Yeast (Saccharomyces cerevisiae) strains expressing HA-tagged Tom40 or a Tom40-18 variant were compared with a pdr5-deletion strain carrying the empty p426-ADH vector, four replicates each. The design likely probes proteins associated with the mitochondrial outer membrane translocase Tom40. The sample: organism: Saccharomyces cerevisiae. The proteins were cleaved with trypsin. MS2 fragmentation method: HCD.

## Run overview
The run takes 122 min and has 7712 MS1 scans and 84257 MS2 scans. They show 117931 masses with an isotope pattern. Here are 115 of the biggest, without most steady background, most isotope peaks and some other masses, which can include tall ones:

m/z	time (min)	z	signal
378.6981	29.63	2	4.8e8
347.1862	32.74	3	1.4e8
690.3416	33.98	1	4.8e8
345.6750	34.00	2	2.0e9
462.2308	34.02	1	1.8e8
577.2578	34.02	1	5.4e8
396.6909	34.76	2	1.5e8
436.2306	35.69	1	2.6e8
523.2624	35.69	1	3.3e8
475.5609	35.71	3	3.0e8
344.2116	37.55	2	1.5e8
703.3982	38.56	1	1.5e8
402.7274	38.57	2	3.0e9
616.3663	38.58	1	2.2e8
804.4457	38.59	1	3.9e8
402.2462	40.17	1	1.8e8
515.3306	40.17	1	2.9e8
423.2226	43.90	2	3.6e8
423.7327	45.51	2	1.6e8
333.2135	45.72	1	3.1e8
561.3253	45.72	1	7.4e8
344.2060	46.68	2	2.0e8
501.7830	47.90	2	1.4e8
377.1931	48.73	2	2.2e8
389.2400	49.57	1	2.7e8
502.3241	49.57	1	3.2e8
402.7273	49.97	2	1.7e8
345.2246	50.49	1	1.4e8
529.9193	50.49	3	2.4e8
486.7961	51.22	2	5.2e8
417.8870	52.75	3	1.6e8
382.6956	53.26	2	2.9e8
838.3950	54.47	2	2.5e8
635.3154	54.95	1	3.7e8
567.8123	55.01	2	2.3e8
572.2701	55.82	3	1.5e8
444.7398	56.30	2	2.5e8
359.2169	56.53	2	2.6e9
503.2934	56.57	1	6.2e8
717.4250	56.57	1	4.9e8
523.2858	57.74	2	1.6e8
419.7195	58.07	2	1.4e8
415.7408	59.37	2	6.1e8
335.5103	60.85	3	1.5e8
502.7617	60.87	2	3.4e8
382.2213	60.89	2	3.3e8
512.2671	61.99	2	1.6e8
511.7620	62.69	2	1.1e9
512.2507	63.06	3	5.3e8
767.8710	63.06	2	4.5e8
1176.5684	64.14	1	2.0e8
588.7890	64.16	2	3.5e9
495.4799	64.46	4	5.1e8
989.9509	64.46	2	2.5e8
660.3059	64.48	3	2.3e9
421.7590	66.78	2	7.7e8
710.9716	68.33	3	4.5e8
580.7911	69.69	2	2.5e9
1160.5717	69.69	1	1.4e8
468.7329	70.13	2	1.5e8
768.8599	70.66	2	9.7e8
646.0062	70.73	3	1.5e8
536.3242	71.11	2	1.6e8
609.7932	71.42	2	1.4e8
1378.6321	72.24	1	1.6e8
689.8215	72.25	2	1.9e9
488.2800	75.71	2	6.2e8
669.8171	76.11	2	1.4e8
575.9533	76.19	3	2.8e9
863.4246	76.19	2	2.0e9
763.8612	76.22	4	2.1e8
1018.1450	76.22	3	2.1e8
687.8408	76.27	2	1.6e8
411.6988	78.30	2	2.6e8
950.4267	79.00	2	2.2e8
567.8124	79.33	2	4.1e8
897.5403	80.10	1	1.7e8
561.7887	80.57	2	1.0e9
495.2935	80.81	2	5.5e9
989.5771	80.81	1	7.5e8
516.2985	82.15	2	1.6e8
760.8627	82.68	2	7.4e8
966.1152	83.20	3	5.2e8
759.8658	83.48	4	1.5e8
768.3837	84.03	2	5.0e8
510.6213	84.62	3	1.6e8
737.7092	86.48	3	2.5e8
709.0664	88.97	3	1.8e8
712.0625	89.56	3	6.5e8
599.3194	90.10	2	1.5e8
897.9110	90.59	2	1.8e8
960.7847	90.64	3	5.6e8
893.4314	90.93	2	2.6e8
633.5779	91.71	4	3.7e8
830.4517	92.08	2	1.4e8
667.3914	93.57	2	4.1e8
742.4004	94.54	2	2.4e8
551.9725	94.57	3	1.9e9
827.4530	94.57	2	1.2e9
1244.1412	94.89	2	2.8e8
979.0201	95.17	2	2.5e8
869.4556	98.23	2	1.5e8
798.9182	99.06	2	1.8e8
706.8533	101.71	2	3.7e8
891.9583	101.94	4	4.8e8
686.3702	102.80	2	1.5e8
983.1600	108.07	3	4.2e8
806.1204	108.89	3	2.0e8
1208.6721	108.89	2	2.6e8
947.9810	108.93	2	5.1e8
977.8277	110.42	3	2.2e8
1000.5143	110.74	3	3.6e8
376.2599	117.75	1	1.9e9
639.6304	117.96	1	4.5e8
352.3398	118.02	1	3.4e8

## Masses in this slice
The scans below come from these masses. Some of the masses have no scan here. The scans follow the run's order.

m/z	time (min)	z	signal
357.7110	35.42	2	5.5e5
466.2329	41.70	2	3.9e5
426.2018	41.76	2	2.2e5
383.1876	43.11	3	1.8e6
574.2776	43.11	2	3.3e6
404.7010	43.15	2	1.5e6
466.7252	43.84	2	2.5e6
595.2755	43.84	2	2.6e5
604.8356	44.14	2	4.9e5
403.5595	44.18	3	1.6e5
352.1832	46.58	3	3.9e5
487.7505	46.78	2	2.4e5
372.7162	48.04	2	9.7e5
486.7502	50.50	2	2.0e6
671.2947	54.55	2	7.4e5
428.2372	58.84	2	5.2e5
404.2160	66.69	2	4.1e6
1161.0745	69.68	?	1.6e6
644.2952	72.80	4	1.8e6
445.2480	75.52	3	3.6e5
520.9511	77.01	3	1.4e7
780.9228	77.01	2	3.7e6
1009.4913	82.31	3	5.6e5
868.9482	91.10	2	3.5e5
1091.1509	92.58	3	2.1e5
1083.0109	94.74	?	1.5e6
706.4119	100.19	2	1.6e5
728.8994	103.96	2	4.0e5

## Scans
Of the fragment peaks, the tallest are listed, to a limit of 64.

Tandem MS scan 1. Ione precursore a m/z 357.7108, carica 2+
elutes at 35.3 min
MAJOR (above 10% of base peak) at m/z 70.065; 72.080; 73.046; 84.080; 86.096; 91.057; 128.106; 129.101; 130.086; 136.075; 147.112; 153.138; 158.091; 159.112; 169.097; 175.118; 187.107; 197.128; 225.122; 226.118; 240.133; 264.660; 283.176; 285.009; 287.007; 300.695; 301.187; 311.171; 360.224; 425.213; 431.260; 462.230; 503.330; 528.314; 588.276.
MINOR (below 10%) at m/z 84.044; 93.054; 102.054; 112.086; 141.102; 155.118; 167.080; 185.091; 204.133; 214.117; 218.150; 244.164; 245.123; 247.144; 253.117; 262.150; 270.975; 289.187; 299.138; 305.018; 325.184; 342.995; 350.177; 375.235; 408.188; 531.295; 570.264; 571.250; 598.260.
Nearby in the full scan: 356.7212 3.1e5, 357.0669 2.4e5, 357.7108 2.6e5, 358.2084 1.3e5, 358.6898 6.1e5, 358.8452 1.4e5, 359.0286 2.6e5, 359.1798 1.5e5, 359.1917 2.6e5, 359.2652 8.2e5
Candidates: {"VSPAAAAK": "99%"}
What each peak is: 147.112 -> y1, 218.150 -> y2, 289.187 -> y3, 360.224 -> y4, 431.260 -> y5, 528.314 -> y6, 264.660 -> y6²⁺, 187.107 -> b2, 129.101 -> y1-H2O, 130.086 -> y1-NH3, 169.097 -> b2-H2O, 159.112 -> a2, 70.065 -> immonium P, 72.080 -> immonium V, 84.080 -> immonium K-NH3

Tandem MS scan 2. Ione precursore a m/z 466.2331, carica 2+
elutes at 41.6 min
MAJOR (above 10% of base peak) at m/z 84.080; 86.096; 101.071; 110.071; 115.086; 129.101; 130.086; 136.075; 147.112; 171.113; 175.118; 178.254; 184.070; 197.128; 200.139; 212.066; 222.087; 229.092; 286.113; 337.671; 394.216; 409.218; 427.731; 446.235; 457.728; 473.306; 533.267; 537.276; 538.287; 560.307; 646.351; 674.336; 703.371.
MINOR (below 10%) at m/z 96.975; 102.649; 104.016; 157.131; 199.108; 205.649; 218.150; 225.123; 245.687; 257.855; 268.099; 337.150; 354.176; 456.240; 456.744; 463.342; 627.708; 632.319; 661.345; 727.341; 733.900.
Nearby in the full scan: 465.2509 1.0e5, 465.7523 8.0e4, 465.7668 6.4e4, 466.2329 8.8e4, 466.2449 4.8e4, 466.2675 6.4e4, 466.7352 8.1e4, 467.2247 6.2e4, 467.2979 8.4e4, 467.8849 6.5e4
Candidates: {"NNGISPSSR": "99%"}
What each peak is: 175.118 -> y1, 446.235 -> y4, 533.267 -> y5, 646.351 -> y6, 703.371 -> y7, 229.092 -> b2, 286.113 -> b3, 212.066 -> b2-NH3, 171.113 -> int(GI), 86.096 -> immonium L/I

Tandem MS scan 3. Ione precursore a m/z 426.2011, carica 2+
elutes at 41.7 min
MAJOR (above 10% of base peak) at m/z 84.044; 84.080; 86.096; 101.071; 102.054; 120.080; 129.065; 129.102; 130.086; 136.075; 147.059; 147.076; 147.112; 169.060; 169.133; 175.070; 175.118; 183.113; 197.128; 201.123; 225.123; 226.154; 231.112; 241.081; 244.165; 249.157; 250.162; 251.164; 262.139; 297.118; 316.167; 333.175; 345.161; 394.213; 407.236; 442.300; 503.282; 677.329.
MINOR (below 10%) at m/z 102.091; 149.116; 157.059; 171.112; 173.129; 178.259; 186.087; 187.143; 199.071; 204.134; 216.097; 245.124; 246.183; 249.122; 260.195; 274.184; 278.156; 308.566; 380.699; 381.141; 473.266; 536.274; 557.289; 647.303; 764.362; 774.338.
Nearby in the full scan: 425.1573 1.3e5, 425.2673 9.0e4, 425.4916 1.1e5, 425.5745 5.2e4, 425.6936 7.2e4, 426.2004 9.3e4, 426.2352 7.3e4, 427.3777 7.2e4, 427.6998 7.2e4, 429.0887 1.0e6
Candidates: {"SSC[+71.0371]GLADK": "90%"}
What each peak is: 147.112 -> y1, 262.139 -> y2, 333.175 -> y3, 503.282 -> y5, 677.329 -> y6, 764.362 -> y7, 175.070 -> b2, 129.102 -> y1-H2O, 130.086 -> y1-NH3, 157.059 -> b2-H2O, 147.076 -> a2, 84.080 -> immonium K-NH3, 86.096 -> immonium L/I

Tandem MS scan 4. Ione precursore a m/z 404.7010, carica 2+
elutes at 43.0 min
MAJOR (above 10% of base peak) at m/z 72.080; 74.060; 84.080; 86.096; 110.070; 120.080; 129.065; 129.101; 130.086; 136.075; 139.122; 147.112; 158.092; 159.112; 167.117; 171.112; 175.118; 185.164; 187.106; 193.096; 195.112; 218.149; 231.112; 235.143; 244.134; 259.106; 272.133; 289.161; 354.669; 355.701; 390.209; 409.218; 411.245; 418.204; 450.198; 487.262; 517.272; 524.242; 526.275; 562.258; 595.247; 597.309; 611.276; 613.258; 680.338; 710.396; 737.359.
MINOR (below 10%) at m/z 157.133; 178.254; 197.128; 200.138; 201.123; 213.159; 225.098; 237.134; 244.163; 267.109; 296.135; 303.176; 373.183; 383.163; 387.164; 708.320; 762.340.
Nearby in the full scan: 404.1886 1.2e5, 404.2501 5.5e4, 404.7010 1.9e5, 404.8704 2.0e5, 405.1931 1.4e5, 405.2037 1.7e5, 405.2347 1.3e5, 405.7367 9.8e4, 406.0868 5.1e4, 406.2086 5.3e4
Candidates: {"AGYVENR": "99%"}
What each peak is: 175.118 -> y1, 289.161 -> y2, 418.204 -> y3, 517.272 -> y4, 680.338 -> y5, 737.359 -> y6, 129.065 -> b2, 158.092 -> y1-NH3, 272.133 -> y2-NH3, 373.183 -> b4-H2O, 72.080 -> immonium V, 136.075 -> immonium Y
Probable second peptide in the scan: ASHSETLPSQR, charge 3, m/z 404.87; its peaks: 296.135 -> b3, 303.176 -> y2, 390.209 -> y3, 487.262 -> y4, 613.258 -> b6

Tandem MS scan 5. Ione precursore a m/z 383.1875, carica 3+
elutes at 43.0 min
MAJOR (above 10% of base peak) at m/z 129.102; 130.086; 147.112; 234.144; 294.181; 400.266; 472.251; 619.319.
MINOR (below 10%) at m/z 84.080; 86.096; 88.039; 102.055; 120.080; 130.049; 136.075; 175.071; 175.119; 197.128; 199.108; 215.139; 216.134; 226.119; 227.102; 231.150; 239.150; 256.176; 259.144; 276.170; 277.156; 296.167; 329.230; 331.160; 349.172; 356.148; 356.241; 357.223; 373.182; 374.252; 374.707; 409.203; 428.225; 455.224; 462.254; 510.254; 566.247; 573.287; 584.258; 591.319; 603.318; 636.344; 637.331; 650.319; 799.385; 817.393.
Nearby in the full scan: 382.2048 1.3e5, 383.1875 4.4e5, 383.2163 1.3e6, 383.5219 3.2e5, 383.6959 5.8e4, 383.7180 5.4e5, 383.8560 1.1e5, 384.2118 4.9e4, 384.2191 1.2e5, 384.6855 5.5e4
Candidates: {"DSKPEELDSK": "99%"}
What each peak is: 147.112 -> y1, 234.144 -> y2, 349.172 -> y3, 462.254 -> y4, 817.393 -> y7, 409.203 -> y7²⁺, 331.160 -> b3, 799.385 -> b7, 129.102 -> y1-H2O, 130.086 -> y1-NH3, 216.134 -> y2-H2O, 573.287 -> y5-H2O, 88.039 -> a1, 175.071 -> a2, 584.258 -> int(PEELD), 84.080 -> immonium K-NH3, 86.096 -> immonium L/I, 102.055 -> immonium E

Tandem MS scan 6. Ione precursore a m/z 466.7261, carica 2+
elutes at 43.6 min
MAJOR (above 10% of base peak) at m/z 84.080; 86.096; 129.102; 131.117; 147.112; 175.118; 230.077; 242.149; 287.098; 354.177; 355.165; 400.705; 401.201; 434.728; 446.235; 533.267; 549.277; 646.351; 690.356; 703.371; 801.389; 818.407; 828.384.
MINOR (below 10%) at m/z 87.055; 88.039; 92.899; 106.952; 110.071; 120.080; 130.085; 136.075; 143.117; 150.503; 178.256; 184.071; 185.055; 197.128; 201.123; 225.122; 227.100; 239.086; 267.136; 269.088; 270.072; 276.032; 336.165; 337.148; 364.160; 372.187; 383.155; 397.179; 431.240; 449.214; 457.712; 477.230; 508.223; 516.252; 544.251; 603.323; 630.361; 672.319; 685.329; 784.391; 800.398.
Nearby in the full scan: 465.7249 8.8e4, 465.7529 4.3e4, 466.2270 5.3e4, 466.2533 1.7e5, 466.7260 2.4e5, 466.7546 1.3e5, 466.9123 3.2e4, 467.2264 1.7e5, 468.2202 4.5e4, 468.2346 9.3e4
Compared with scan 2, this peptide measures about 0.99 Da heavier. Shared peaks include scan 2's y1, y4, y5, y6 and y7. Moved by the same mass: scan 2's b2 to 230.077, b3 to 287.098.
Candidates: {"NN[Deamidated]GISPSSR": "98%"}
What each peak is: 175.118 -> y1, 446.235 -> y4, 533.267 -> y5, 267.136 -> y5²⁺, 646.351 -> y6, 703.371 -> y7, 818.407 -> y8, 230.077 -> b2, 287.098 -> b3, 269.088 -> b3-H2O, 270.072 -> b3-NH3, 383.155 -> b4-NH3, 87.055 -> a1, 201.123 -> int(IS), 86.096 -> immonium L/I

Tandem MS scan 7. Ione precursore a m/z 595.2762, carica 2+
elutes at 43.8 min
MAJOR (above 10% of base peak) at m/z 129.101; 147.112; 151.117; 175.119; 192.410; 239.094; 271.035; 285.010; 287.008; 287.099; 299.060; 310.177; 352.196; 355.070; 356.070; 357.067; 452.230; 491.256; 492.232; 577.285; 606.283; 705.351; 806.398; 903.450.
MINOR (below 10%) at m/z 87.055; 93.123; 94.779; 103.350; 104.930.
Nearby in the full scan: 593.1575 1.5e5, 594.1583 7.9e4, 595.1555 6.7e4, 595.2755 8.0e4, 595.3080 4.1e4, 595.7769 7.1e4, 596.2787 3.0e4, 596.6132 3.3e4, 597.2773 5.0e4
Candidates: {"GDNPTVDNTTR": "99%"}
What each peak is: 175.119 -> y1, 491.256 -> y4, 606.283 -> y5, 705.351 -> y6, 806.398 -> y7, 903.450 -> y8, 452.230 -> y8²⁺, 287.099 -> b3, 87.055 -> immonium N

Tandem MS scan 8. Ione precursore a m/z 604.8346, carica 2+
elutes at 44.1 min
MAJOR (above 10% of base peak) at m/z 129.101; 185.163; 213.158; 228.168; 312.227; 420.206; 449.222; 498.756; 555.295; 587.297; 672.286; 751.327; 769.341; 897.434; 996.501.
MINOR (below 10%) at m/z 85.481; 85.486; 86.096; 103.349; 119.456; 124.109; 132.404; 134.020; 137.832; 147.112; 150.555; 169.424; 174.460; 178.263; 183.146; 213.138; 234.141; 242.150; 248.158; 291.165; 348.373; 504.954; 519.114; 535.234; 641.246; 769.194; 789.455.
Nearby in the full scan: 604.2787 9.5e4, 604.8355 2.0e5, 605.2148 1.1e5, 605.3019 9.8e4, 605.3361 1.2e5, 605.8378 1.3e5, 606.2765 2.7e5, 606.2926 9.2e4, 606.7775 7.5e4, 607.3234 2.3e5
Candidates: {"VIVKPHDEGSK": "99%"}
What each peak is: 147.112 -> y1, 234.141 -> y2, 291.165 -> y3, 420.206 -> y4, 535.234 -> y5, 672.286 -> y6, 769.341 -> y7, 897.434 -> y8, 449.222 -> y8²⁺, 996.501 -> y9, 498.756 -> y9²⁺, 555.295 -> y10²⁺, 213.158 -> b2, 312.227 -> b3, 789.455 -> b7, 129.101 -> y1-H2O, 751.327 -> y7-H2O, 185.163 -> a2, 228.168 -> int(VK), 86.096 -> immonium L/I

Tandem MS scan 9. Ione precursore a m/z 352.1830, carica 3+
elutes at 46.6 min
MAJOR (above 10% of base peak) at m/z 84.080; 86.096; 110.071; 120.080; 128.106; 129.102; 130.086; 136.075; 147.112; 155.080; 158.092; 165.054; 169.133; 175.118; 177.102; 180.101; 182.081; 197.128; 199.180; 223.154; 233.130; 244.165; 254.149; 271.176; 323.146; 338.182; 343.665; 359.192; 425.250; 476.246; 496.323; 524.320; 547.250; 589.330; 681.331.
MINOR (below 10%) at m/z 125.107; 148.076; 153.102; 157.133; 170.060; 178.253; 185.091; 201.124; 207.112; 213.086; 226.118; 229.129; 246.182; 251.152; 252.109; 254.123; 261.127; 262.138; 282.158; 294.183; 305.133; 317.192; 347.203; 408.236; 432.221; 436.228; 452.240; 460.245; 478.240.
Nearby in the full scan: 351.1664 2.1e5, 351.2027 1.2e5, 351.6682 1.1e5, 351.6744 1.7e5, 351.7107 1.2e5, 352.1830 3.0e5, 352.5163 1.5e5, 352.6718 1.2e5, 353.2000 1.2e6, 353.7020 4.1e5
Candidates: {"IM[Oxidation]LANHPDK": "95%"}
What each peak is: 147.112 -> y1, 262.138 -> y2, 359.192 -> y3, 180.101 -> y3²⁺, 681.331 -> y6, 261.127 -> b2, 129.102 -> y1-H2O, 130.086 -> y1-NH3, 478.240 -> y4-H2O, 197.128 -> b2-CH4SO, 233.130 -> a2, 323.146 -> int(ANH), 436.228 -> int(LANH), 84.080 -> immonium K-NH3, 86.096 -> immonium L/I, 110.071 -> immonium H

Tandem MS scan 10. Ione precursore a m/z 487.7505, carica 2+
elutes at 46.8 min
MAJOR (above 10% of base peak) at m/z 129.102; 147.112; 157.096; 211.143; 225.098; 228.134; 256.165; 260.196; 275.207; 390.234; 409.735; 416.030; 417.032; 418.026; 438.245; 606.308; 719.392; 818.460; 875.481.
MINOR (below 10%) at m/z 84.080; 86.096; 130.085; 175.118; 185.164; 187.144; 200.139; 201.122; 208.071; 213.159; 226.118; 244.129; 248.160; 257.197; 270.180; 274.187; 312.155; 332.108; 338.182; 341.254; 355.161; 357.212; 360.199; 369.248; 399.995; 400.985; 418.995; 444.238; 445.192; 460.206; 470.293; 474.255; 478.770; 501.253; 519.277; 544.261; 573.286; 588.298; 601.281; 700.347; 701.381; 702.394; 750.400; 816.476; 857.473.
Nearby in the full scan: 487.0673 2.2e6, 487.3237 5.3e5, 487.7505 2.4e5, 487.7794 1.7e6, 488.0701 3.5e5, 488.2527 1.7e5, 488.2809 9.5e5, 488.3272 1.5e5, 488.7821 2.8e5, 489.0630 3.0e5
Candidates: {"SHLYPETK": "90%"}
What each peak is: 147.112 -> y1, 248.160 -> y2, 474.255 -> y4, 750.400 -> y6, 444.238 -> y7²⁺, 225.098 -> b2, 338.182 -> b3, 501.253 -> b4, 129.102 -> y1-H2O, 130.085 -> y1-NH3, 84.080 -> immonium K-NH3, 86.096 -> immonium L/I
Probable second peptide in the scan: VGVLSEDKK, charge 2, m/z 487.78; its peaks: 157.096 -> b2, 256.165 -> b3, 275.207 -> y2, 369.248 -> b4, 390.234 -> y3, 519.277 -> y4, 606.308 -> y5, 700.347 -> b7, 719.392 -> y6, 818.460 -> y7, 875.481 -> y8

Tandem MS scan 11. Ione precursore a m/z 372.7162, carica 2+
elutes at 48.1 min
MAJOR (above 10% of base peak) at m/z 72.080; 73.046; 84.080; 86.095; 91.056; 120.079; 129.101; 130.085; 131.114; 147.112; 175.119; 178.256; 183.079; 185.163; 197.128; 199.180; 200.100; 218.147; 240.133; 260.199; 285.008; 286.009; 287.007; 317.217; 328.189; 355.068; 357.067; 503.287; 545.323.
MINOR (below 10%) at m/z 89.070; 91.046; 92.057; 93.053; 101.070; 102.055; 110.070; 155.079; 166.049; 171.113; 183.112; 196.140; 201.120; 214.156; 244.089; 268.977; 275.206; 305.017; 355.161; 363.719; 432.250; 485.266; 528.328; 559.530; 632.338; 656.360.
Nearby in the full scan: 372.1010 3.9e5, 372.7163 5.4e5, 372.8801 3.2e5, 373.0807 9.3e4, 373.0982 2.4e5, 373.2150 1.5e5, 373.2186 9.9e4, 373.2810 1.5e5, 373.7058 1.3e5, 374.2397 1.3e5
Candidates: {"AQIDVAK": "85%"}
What each peak is: 147.112 -> y1, 218.147 -> y2, 317.217 -> y3, 432.250 -> y4, 545.323 -> y5, 200.100 -> b2, 129.101 -> y1-H2O, 130.085 -> y1-NH3, 201.120 -> y2-NH3, 656.360 -> y6-NH3, 328.189 -> y6-H2O²⁺, 183.079 -> b2-NH3, 72.080 -> immonium V, 84.080 -> immonium K-NH3, 86.095 -> immonium L/I, 101.070 -> immonium Q

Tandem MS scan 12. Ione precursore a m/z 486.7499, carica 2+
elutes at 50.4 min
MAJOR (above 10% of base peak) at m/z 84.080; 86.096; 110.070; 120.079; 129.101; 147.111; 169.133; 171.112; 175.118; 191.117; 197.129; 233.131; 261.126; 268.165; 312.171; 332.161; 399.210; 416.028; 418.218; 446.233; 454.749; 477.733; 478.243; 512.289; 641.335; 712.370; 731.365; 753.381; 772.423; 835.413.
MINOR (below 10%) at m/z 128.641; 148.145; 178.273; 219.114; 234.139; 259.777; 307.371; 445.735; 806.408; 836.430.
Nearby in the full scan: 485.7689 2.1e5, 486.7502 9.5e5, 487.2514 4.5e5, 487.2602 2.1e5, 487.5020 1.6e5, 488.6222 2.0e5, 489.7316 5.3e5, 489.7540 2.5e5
Candidates: {"M[Oxidation]LAELSHR": "99%"}
What each peak is: 175.118 -> y1, 399.210 -> y3, 512.289 -> y4, 641.335 -> y5, 712.370 -> y6, 261.126 -> b2, 332.161 -> b3, 312.171 -> y5-H2O²⁺, 197.129 -> b2-CH4SO, 268.165 -> b3-CH4SO, 233.131 -> a2, 454.749 -> prec-CH4SO²⁺, 478.243 -> prec-NH3²⁺, 86.096 -> immonium L/I, 110.070 -> immonium H

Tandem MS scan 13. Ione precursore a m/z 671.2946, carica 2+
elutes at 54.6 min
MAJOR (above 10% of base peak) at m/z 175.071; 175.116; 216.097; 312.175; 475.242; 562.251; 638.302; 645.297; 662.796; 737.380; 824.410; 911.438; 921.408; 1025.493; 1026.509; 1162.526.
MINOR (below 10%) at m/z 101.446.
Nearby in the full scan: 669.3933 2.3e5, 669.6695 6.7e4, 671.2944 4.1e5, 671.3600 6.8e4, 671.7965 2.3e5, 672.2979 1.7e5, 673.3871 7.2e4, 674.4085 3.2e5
Candidates: {"DSNNSSVYYHR": "99%"}
What each peak is: 175.116 -> y1, 312.175 -> y2, 475.242 -> y3, 638.302 -> y4, 737.380 -> y5, 824.410 -> y6, 911.438 -> y7, 1025.493 -> y8, 175.071 -> a2

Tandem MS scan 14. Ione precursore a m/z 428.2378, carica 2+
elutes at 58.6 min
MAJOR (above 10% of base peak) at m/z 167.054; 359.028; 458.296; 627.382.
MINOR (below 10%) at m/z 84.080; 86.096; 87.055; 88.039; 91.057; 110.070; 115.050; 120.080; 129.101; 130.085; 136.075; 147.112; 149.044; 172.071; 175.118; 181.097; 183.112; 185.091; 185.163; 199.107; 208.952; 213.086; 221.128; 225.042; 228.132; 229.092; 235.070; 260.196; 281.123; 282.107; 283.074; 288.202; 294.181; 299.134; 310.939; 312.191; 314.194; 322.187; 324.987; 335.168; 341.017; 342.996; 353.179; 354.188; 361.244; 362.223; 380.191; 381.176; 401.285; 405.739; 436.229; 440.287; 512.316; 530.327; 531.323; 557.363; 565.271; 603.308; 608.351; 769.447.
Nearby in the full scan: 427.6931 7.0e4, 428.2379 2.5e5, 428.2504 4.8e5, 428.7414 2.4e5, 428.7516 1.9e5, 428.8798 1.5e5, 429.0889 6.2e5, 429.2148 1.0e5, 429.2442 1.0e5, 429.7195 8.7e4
Candidates: {"GGNPELIR": "99%"}
What each peak is: 175.118 -> y1, 288.202 -> y2, 401.285 -> y3, 530.327 -> y4, 627.382 -> y5, 314.194 -> y5²⁺, 115.050 -> b2, 229.092 -> b3, 512.316 -> y4-H2O, 87.055 -> a2, 86.096 -> immonium L/I

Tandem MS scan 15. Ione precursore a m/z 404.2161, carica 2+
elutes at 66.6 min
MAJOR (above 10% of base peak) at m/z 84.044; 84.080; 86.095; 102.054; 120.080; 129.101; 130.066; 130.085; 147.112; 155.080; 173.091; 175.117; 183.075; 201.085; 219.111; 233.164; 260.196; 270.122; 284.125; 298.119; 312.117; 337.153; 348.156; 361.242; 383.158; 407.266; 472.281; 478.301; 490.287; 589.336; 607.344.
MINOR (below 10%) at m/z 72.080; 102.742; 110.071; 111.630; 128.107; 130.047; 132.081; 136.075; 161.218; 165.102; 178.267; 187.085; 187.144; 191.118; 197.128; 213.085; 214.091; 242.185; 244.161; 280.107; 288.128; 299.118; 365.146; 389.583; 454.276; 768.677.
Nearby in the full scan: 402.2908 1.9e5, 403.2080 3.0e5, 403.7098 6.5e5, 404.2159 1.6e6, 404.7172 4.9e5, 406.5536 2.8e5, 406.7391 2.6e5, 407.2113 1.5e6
Candidates: {"EAEAFLK": "99%"}
What each peak is: 147.112 -> y1, 260.196 -> y2, 407.266 -> y3, 478.301 -> y4, 607.344 -> y5, 201.085 -> b2, 129.101 -> y1-H2O, 130.085 -> y1-NH3, 242.185 -> y2-H2O, 589.336 -> y5-H2O, 183.075 -> b2-H2O, 312.117 -> b3-H2O, 383.158 -> b4-H2O, 102.054 -> a1, 173.091 -> a2, 191.118 -> int(AF-CO), 219.111 -> int(AF), 348.156 -> int(EAF), 84.044 -> immonium E-H2O, 84.080 -> immonium K-NH3, 86.095 -> immonium L/I, 120.080 -> immonium F

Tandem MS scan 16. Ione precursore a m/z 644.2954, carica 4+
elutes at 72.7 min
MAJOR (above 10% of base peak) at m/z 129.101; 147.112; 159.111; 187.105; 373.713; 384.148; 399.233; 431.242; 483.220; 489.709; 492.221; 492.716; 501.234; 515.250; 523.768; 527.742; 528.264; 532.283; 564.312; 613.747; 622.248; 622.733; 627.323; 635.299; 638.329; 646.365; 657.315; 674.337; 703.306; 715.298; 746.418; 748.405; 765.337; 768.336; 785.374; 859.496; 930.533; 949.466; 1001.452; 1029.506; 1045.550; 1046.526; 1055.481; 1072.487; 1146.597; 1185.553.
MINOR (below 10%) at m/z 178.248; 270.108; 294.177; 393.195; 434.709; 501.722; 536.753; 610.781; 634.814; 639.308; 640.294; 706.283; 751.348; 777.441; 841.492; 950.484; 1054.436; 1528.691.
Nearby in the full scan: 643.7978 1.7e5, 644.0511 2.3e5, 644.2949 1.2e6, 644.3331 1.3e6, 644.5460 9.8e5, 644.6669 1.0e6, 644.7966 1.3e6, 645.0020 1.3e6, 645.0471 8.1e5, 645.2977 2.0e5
Candidates: unassigned
Part of the spectrum fits: KGNVEEQTDALTITHFK, charge 3, m/z 644.33; its peaks: 147.112 -> y1, 399.233 -> b4, 431.242 -> y3, 746.418 -> y6, 785.374 -> b7, 1001.452 -> b9, 1072.487 -> b10

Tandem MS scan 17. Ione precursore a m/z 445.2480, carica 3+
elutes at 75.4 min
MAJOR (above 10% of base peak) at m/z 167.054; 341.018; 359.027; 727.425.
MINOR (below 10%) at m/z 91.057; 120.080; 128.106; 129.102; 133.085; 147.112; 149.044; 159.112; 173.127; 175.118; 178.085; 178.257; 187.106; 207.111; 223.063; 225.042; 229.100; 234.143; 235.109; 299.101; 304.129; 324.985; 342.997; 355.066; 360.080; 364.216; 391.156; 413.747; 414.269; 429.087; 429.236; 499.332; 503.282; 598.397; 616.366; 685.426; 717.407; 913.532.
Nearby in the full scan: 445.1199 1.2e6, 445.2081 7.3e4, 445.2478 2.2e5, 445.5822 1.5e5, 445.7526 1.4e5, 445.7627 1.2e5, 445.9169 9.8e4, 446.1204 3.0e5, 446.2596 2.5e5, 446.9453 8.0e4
Candidates: {"VSSFSVPMPVKR": "90%"}
What each peak is: 175.118 -> y1, 499.332 -> y4, 727.425 -> y6, 364.216 -> y6²⁺, 413.747 -> y7²⁺, 913.532 -> y8, 187.106 -> b2, 159.112 -> a2, 120.080 -> immonium F

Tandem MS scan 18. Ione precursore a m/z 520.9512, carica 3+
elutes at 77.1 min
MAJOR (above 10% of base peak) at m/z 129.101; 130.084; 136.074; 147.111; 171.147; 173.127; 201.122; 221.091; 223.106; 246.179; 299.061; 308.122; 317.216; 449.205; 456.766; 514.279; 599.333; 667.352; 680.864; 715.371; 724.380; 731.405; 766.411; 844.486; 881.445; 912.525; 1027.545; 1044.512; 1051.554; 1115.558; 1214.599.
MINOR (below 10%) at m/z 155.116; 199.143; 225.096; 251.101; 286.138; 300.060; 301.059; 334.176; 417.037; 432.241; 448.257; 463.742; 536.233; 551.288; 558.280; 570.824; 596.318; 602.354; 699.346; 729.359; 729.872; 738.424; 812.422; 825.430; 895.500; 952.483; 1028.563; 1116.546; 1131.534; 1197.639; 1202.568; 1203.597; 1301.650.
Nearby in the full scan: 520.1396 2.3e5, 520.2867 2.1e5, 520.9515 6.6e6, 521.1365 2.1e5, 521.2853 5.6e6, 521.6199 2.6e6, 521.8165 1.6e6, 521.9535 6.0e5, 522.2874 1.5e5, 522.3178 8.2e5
Candidates: {"LSYGLDPNRIDAVK": "99%"}
What each peak is: 147.111 -> y1, 246.179 -> y2, 317.216 -> y3, 432.241 -> y4, 912.525 -> y8, 456.766 -> y8²⁺, 1027.545 -> y9, 514.279 -> y9²⁺, 570.824 -> y10²⁺, 1197.639 -> y11, 599.333 -> y11²⁺, 680.864 -> y12²⁺, 724.380 -> y13²⁺, 201.122 -> b2, 129.101 -> y1-H2O, 130.084 -> y1-NH3, 895.500 -> y8-NH3, 448.257 -> y8-NH3²⁺, 715.371 -> y13-H2O²⁺, 699.346 -> b13-NH3²⁺, 173.127 -> a2, 221.091 -> int(YG), 223.106 -> int(SY-CO), 251.101 -> int(SY), 286.138 -> int(GLD), 308.122 -> int(SYG), 334.176 -> int(YGL), 667.352 -> int(PNRIDA), 136.074 -> immonium Y

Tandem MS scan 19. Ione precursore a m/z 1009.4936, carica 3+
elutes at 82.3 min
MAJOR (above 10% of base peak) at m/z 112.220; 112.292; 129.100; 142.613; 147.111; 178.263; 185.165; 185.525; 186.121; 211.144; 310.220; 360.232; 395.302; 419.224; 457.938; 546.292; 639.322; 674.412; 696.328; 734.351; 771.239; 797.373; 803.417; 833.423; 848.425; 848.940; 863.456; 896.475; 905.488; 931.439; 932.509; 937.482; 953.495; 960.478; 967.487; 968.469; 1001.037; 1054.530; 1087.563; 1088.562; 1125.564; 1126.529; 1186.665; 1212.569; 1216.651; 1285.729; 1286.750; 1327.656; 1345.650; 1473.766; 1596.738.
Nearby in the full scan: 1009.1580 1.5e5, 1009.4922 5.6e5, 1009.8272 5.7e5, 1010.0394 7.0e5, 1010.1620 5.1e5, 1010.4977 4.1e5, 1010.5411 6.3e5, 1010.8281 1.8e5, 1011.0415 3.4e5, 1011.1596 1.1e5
Candidates: {"LVSEGKPGILESDDLM[Oxidation]NSASGLTGGYGQSK": "90%"}
What each peak is: 147.111 -> y1, 419.224 -> y4, 639.322 -> y6, 696.328 -> y7, 797.373 -> y8, 967.487 -> y10, 1054.530 -> y11, 1125.564 -> y12, 1212.569 -> y13, 129.100 -> y1-H2O, 185.165 -> a2

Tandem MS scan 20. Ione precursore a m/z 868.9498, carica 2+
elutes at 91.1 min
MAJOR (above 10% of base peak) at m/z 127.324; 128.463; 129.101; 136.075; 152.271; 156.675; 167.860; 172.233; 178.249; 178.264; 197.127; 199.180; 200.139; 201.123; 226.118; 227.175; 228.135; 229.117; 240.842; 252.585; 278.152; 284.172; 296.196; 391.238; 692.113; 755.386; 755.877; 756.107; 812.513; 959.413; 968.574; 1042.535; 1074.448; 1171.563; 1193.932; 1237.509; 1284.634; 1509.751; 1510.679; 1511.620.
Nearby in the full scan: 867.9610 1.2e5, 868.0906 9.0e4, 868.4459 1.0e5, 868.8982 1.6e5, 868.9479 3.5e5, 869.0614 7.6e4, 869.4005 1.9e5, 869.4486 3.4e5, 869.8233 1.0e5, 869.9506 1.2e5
Candidates: {"NLPQIEYSSNSLIMK": "90%"}
What each peak is: 278.152 -> y2, 391.238 -> y3, 1042.535 -> y9, 1171.563 -> y10, 1284.634 -> y11, 1509.751 -> y13, 755.386 -> y13²⁺, 228.135 -> b2, 129.101 -> y1-H2O, 200.139 -> a2, 136.075 -> immonium Y

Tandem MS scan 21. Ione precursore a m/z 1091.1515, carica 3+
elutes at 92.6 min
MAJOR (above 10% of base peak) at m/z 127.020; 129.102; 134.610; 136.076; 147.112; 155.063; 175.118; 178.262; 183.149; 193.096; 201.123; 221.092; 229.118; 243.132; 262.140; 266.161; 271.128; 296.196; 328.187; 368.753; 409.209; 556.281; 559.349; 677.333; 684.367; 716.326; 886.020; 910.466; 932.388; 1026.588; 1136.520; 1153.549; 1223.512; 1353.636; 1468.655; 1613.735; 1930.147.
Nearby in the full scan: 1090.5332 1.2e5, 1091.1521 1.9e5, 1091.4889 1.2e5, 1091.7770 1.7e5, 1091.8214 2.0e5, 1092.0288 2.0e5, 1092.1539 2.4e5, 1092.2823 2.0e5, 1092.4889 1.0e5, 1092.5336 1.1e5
Candidates: {"GYVTDMQHYQEM[Oxidation]YQQSINEPEKFFDK": "90%"}
What each peak is: 147.112 -> y1, 262.140 -> y2, 409.209 -> y3, 556.281 -> y4, 684.367 -> y5, 910.466 -> y7, 1153.549 -> y9, 677.333 -> y11²⁺, 221.092 -> b2, 932.388 -> b8, 1223.512 -> b10, 129.102 -> y1-H2O, 1136.520 -> y9-NH3, 193.096 -> a2, 201.123 -> int(VT), 136.076 -> immonium Y

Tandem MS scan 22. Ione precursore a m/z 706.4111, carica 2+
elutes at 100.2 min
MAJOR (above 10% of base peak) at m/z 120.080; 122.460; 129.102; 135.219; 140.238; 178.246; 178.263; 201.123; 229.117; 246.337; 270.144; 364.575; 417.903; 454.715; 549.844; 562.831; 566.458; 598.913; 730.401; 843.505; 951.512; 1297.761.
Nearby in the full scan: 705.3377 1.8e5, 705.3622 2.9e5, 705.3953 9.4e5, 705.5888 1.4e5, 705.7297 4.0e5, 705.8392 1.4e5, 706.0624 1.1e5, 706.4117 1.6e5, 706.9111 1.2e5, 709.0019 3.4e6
Candidates: {"LSSPALLQEVLNK": "90%"}
What each peak is: 730.401 -> y6, 843.505 -> y7, 562.831 -> y10²⁺, 201.123 -> b2, 129.102 -> y1-H2O, 270.144 -> b3-H2O

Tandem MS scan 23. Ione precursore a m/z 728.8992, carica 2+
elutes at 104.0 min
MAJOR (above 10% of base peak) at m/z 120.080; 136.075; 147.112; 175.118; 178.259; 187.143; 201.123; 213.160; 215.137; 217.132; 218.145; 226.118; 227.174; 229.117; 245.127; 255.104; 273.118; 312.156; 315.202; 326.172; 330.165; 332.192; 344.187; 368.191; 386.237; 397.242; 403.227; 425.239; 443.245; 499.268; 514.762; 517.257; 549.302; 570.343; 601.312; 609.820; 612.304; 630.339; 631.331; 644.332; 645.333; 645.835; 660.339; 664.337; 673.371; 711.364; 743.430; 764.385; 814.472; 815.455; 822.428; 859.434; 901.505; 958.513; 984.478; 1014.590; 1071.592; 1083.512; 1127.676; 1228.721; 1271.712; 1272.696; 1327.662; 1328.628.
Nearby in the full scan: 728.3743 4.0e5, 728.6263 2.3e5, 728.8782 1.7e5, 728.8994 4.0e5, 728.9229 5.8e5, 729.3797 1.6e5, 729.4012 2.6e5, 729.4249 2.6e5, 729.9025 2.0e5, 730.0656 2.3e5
Candidates: {"GQSLIVWAIQEGR": "90%"}
What each peak is: 175.118 -> y1, 673.371 -> y6, 859.434 -> y7, 958.513 -> y8, 1071.592 -> y9, 1271.712 -> y11, 273.118 -> b3, 255.104 -> b3-H2O, 368.191 -> b4-H2O, 245.127 -> a3

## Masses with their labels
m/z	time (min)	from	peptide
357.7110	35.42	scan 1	VSPAAAAK
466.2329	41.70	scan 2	NNGISPSSR
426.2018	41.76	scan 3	SSC[+71.0371]GLADK
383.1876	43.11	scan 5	DSKPEELDSK
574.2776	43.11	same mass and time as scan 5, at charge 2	DSKPEELDSK
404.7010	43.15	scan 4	AGYVENR
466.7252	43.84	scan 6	NN[Deamidated]GISPSSR
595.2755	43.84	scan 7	GDNPTVDNTTR
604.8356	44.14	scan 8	VIVKPHDEGSK
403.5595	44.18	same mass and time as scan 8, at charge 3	VIVKPHDEGSK
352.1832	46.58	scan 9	IM[Oxidation]LANHPDK
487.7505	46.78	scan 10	SHLYPETK
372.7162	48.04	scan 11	AQIDVAK
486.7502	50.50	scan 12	M[Oxidation]LAELSHR
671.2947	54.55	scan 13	DSNNSSVYYHR
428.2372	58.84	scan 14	GGNPELIR
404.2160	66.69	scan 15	EAEAFLK
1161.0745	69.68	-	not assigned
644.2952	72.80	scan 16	not assigned
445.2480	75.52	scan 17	VSSFSVPMPVKR
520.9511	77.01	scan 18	LSYGLDPNRIDAVK
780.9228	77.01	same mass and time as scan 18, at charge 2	LSYGLDPNRIDAVK
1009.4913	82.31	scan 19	LVSEGKPGILESDDLM[Oxidation]NSASGLTGGYGQSK
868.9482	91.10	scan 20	NLPQIEYSSNSLIMK
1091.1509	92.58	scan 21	GYVTDMQHYQEM[Oxidation]YQQSINEPEKFFDK
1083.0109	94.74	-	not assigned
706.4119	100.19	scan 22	LSSPALLQEVLNK
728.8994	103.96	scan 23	GQSLIVWAIQEGR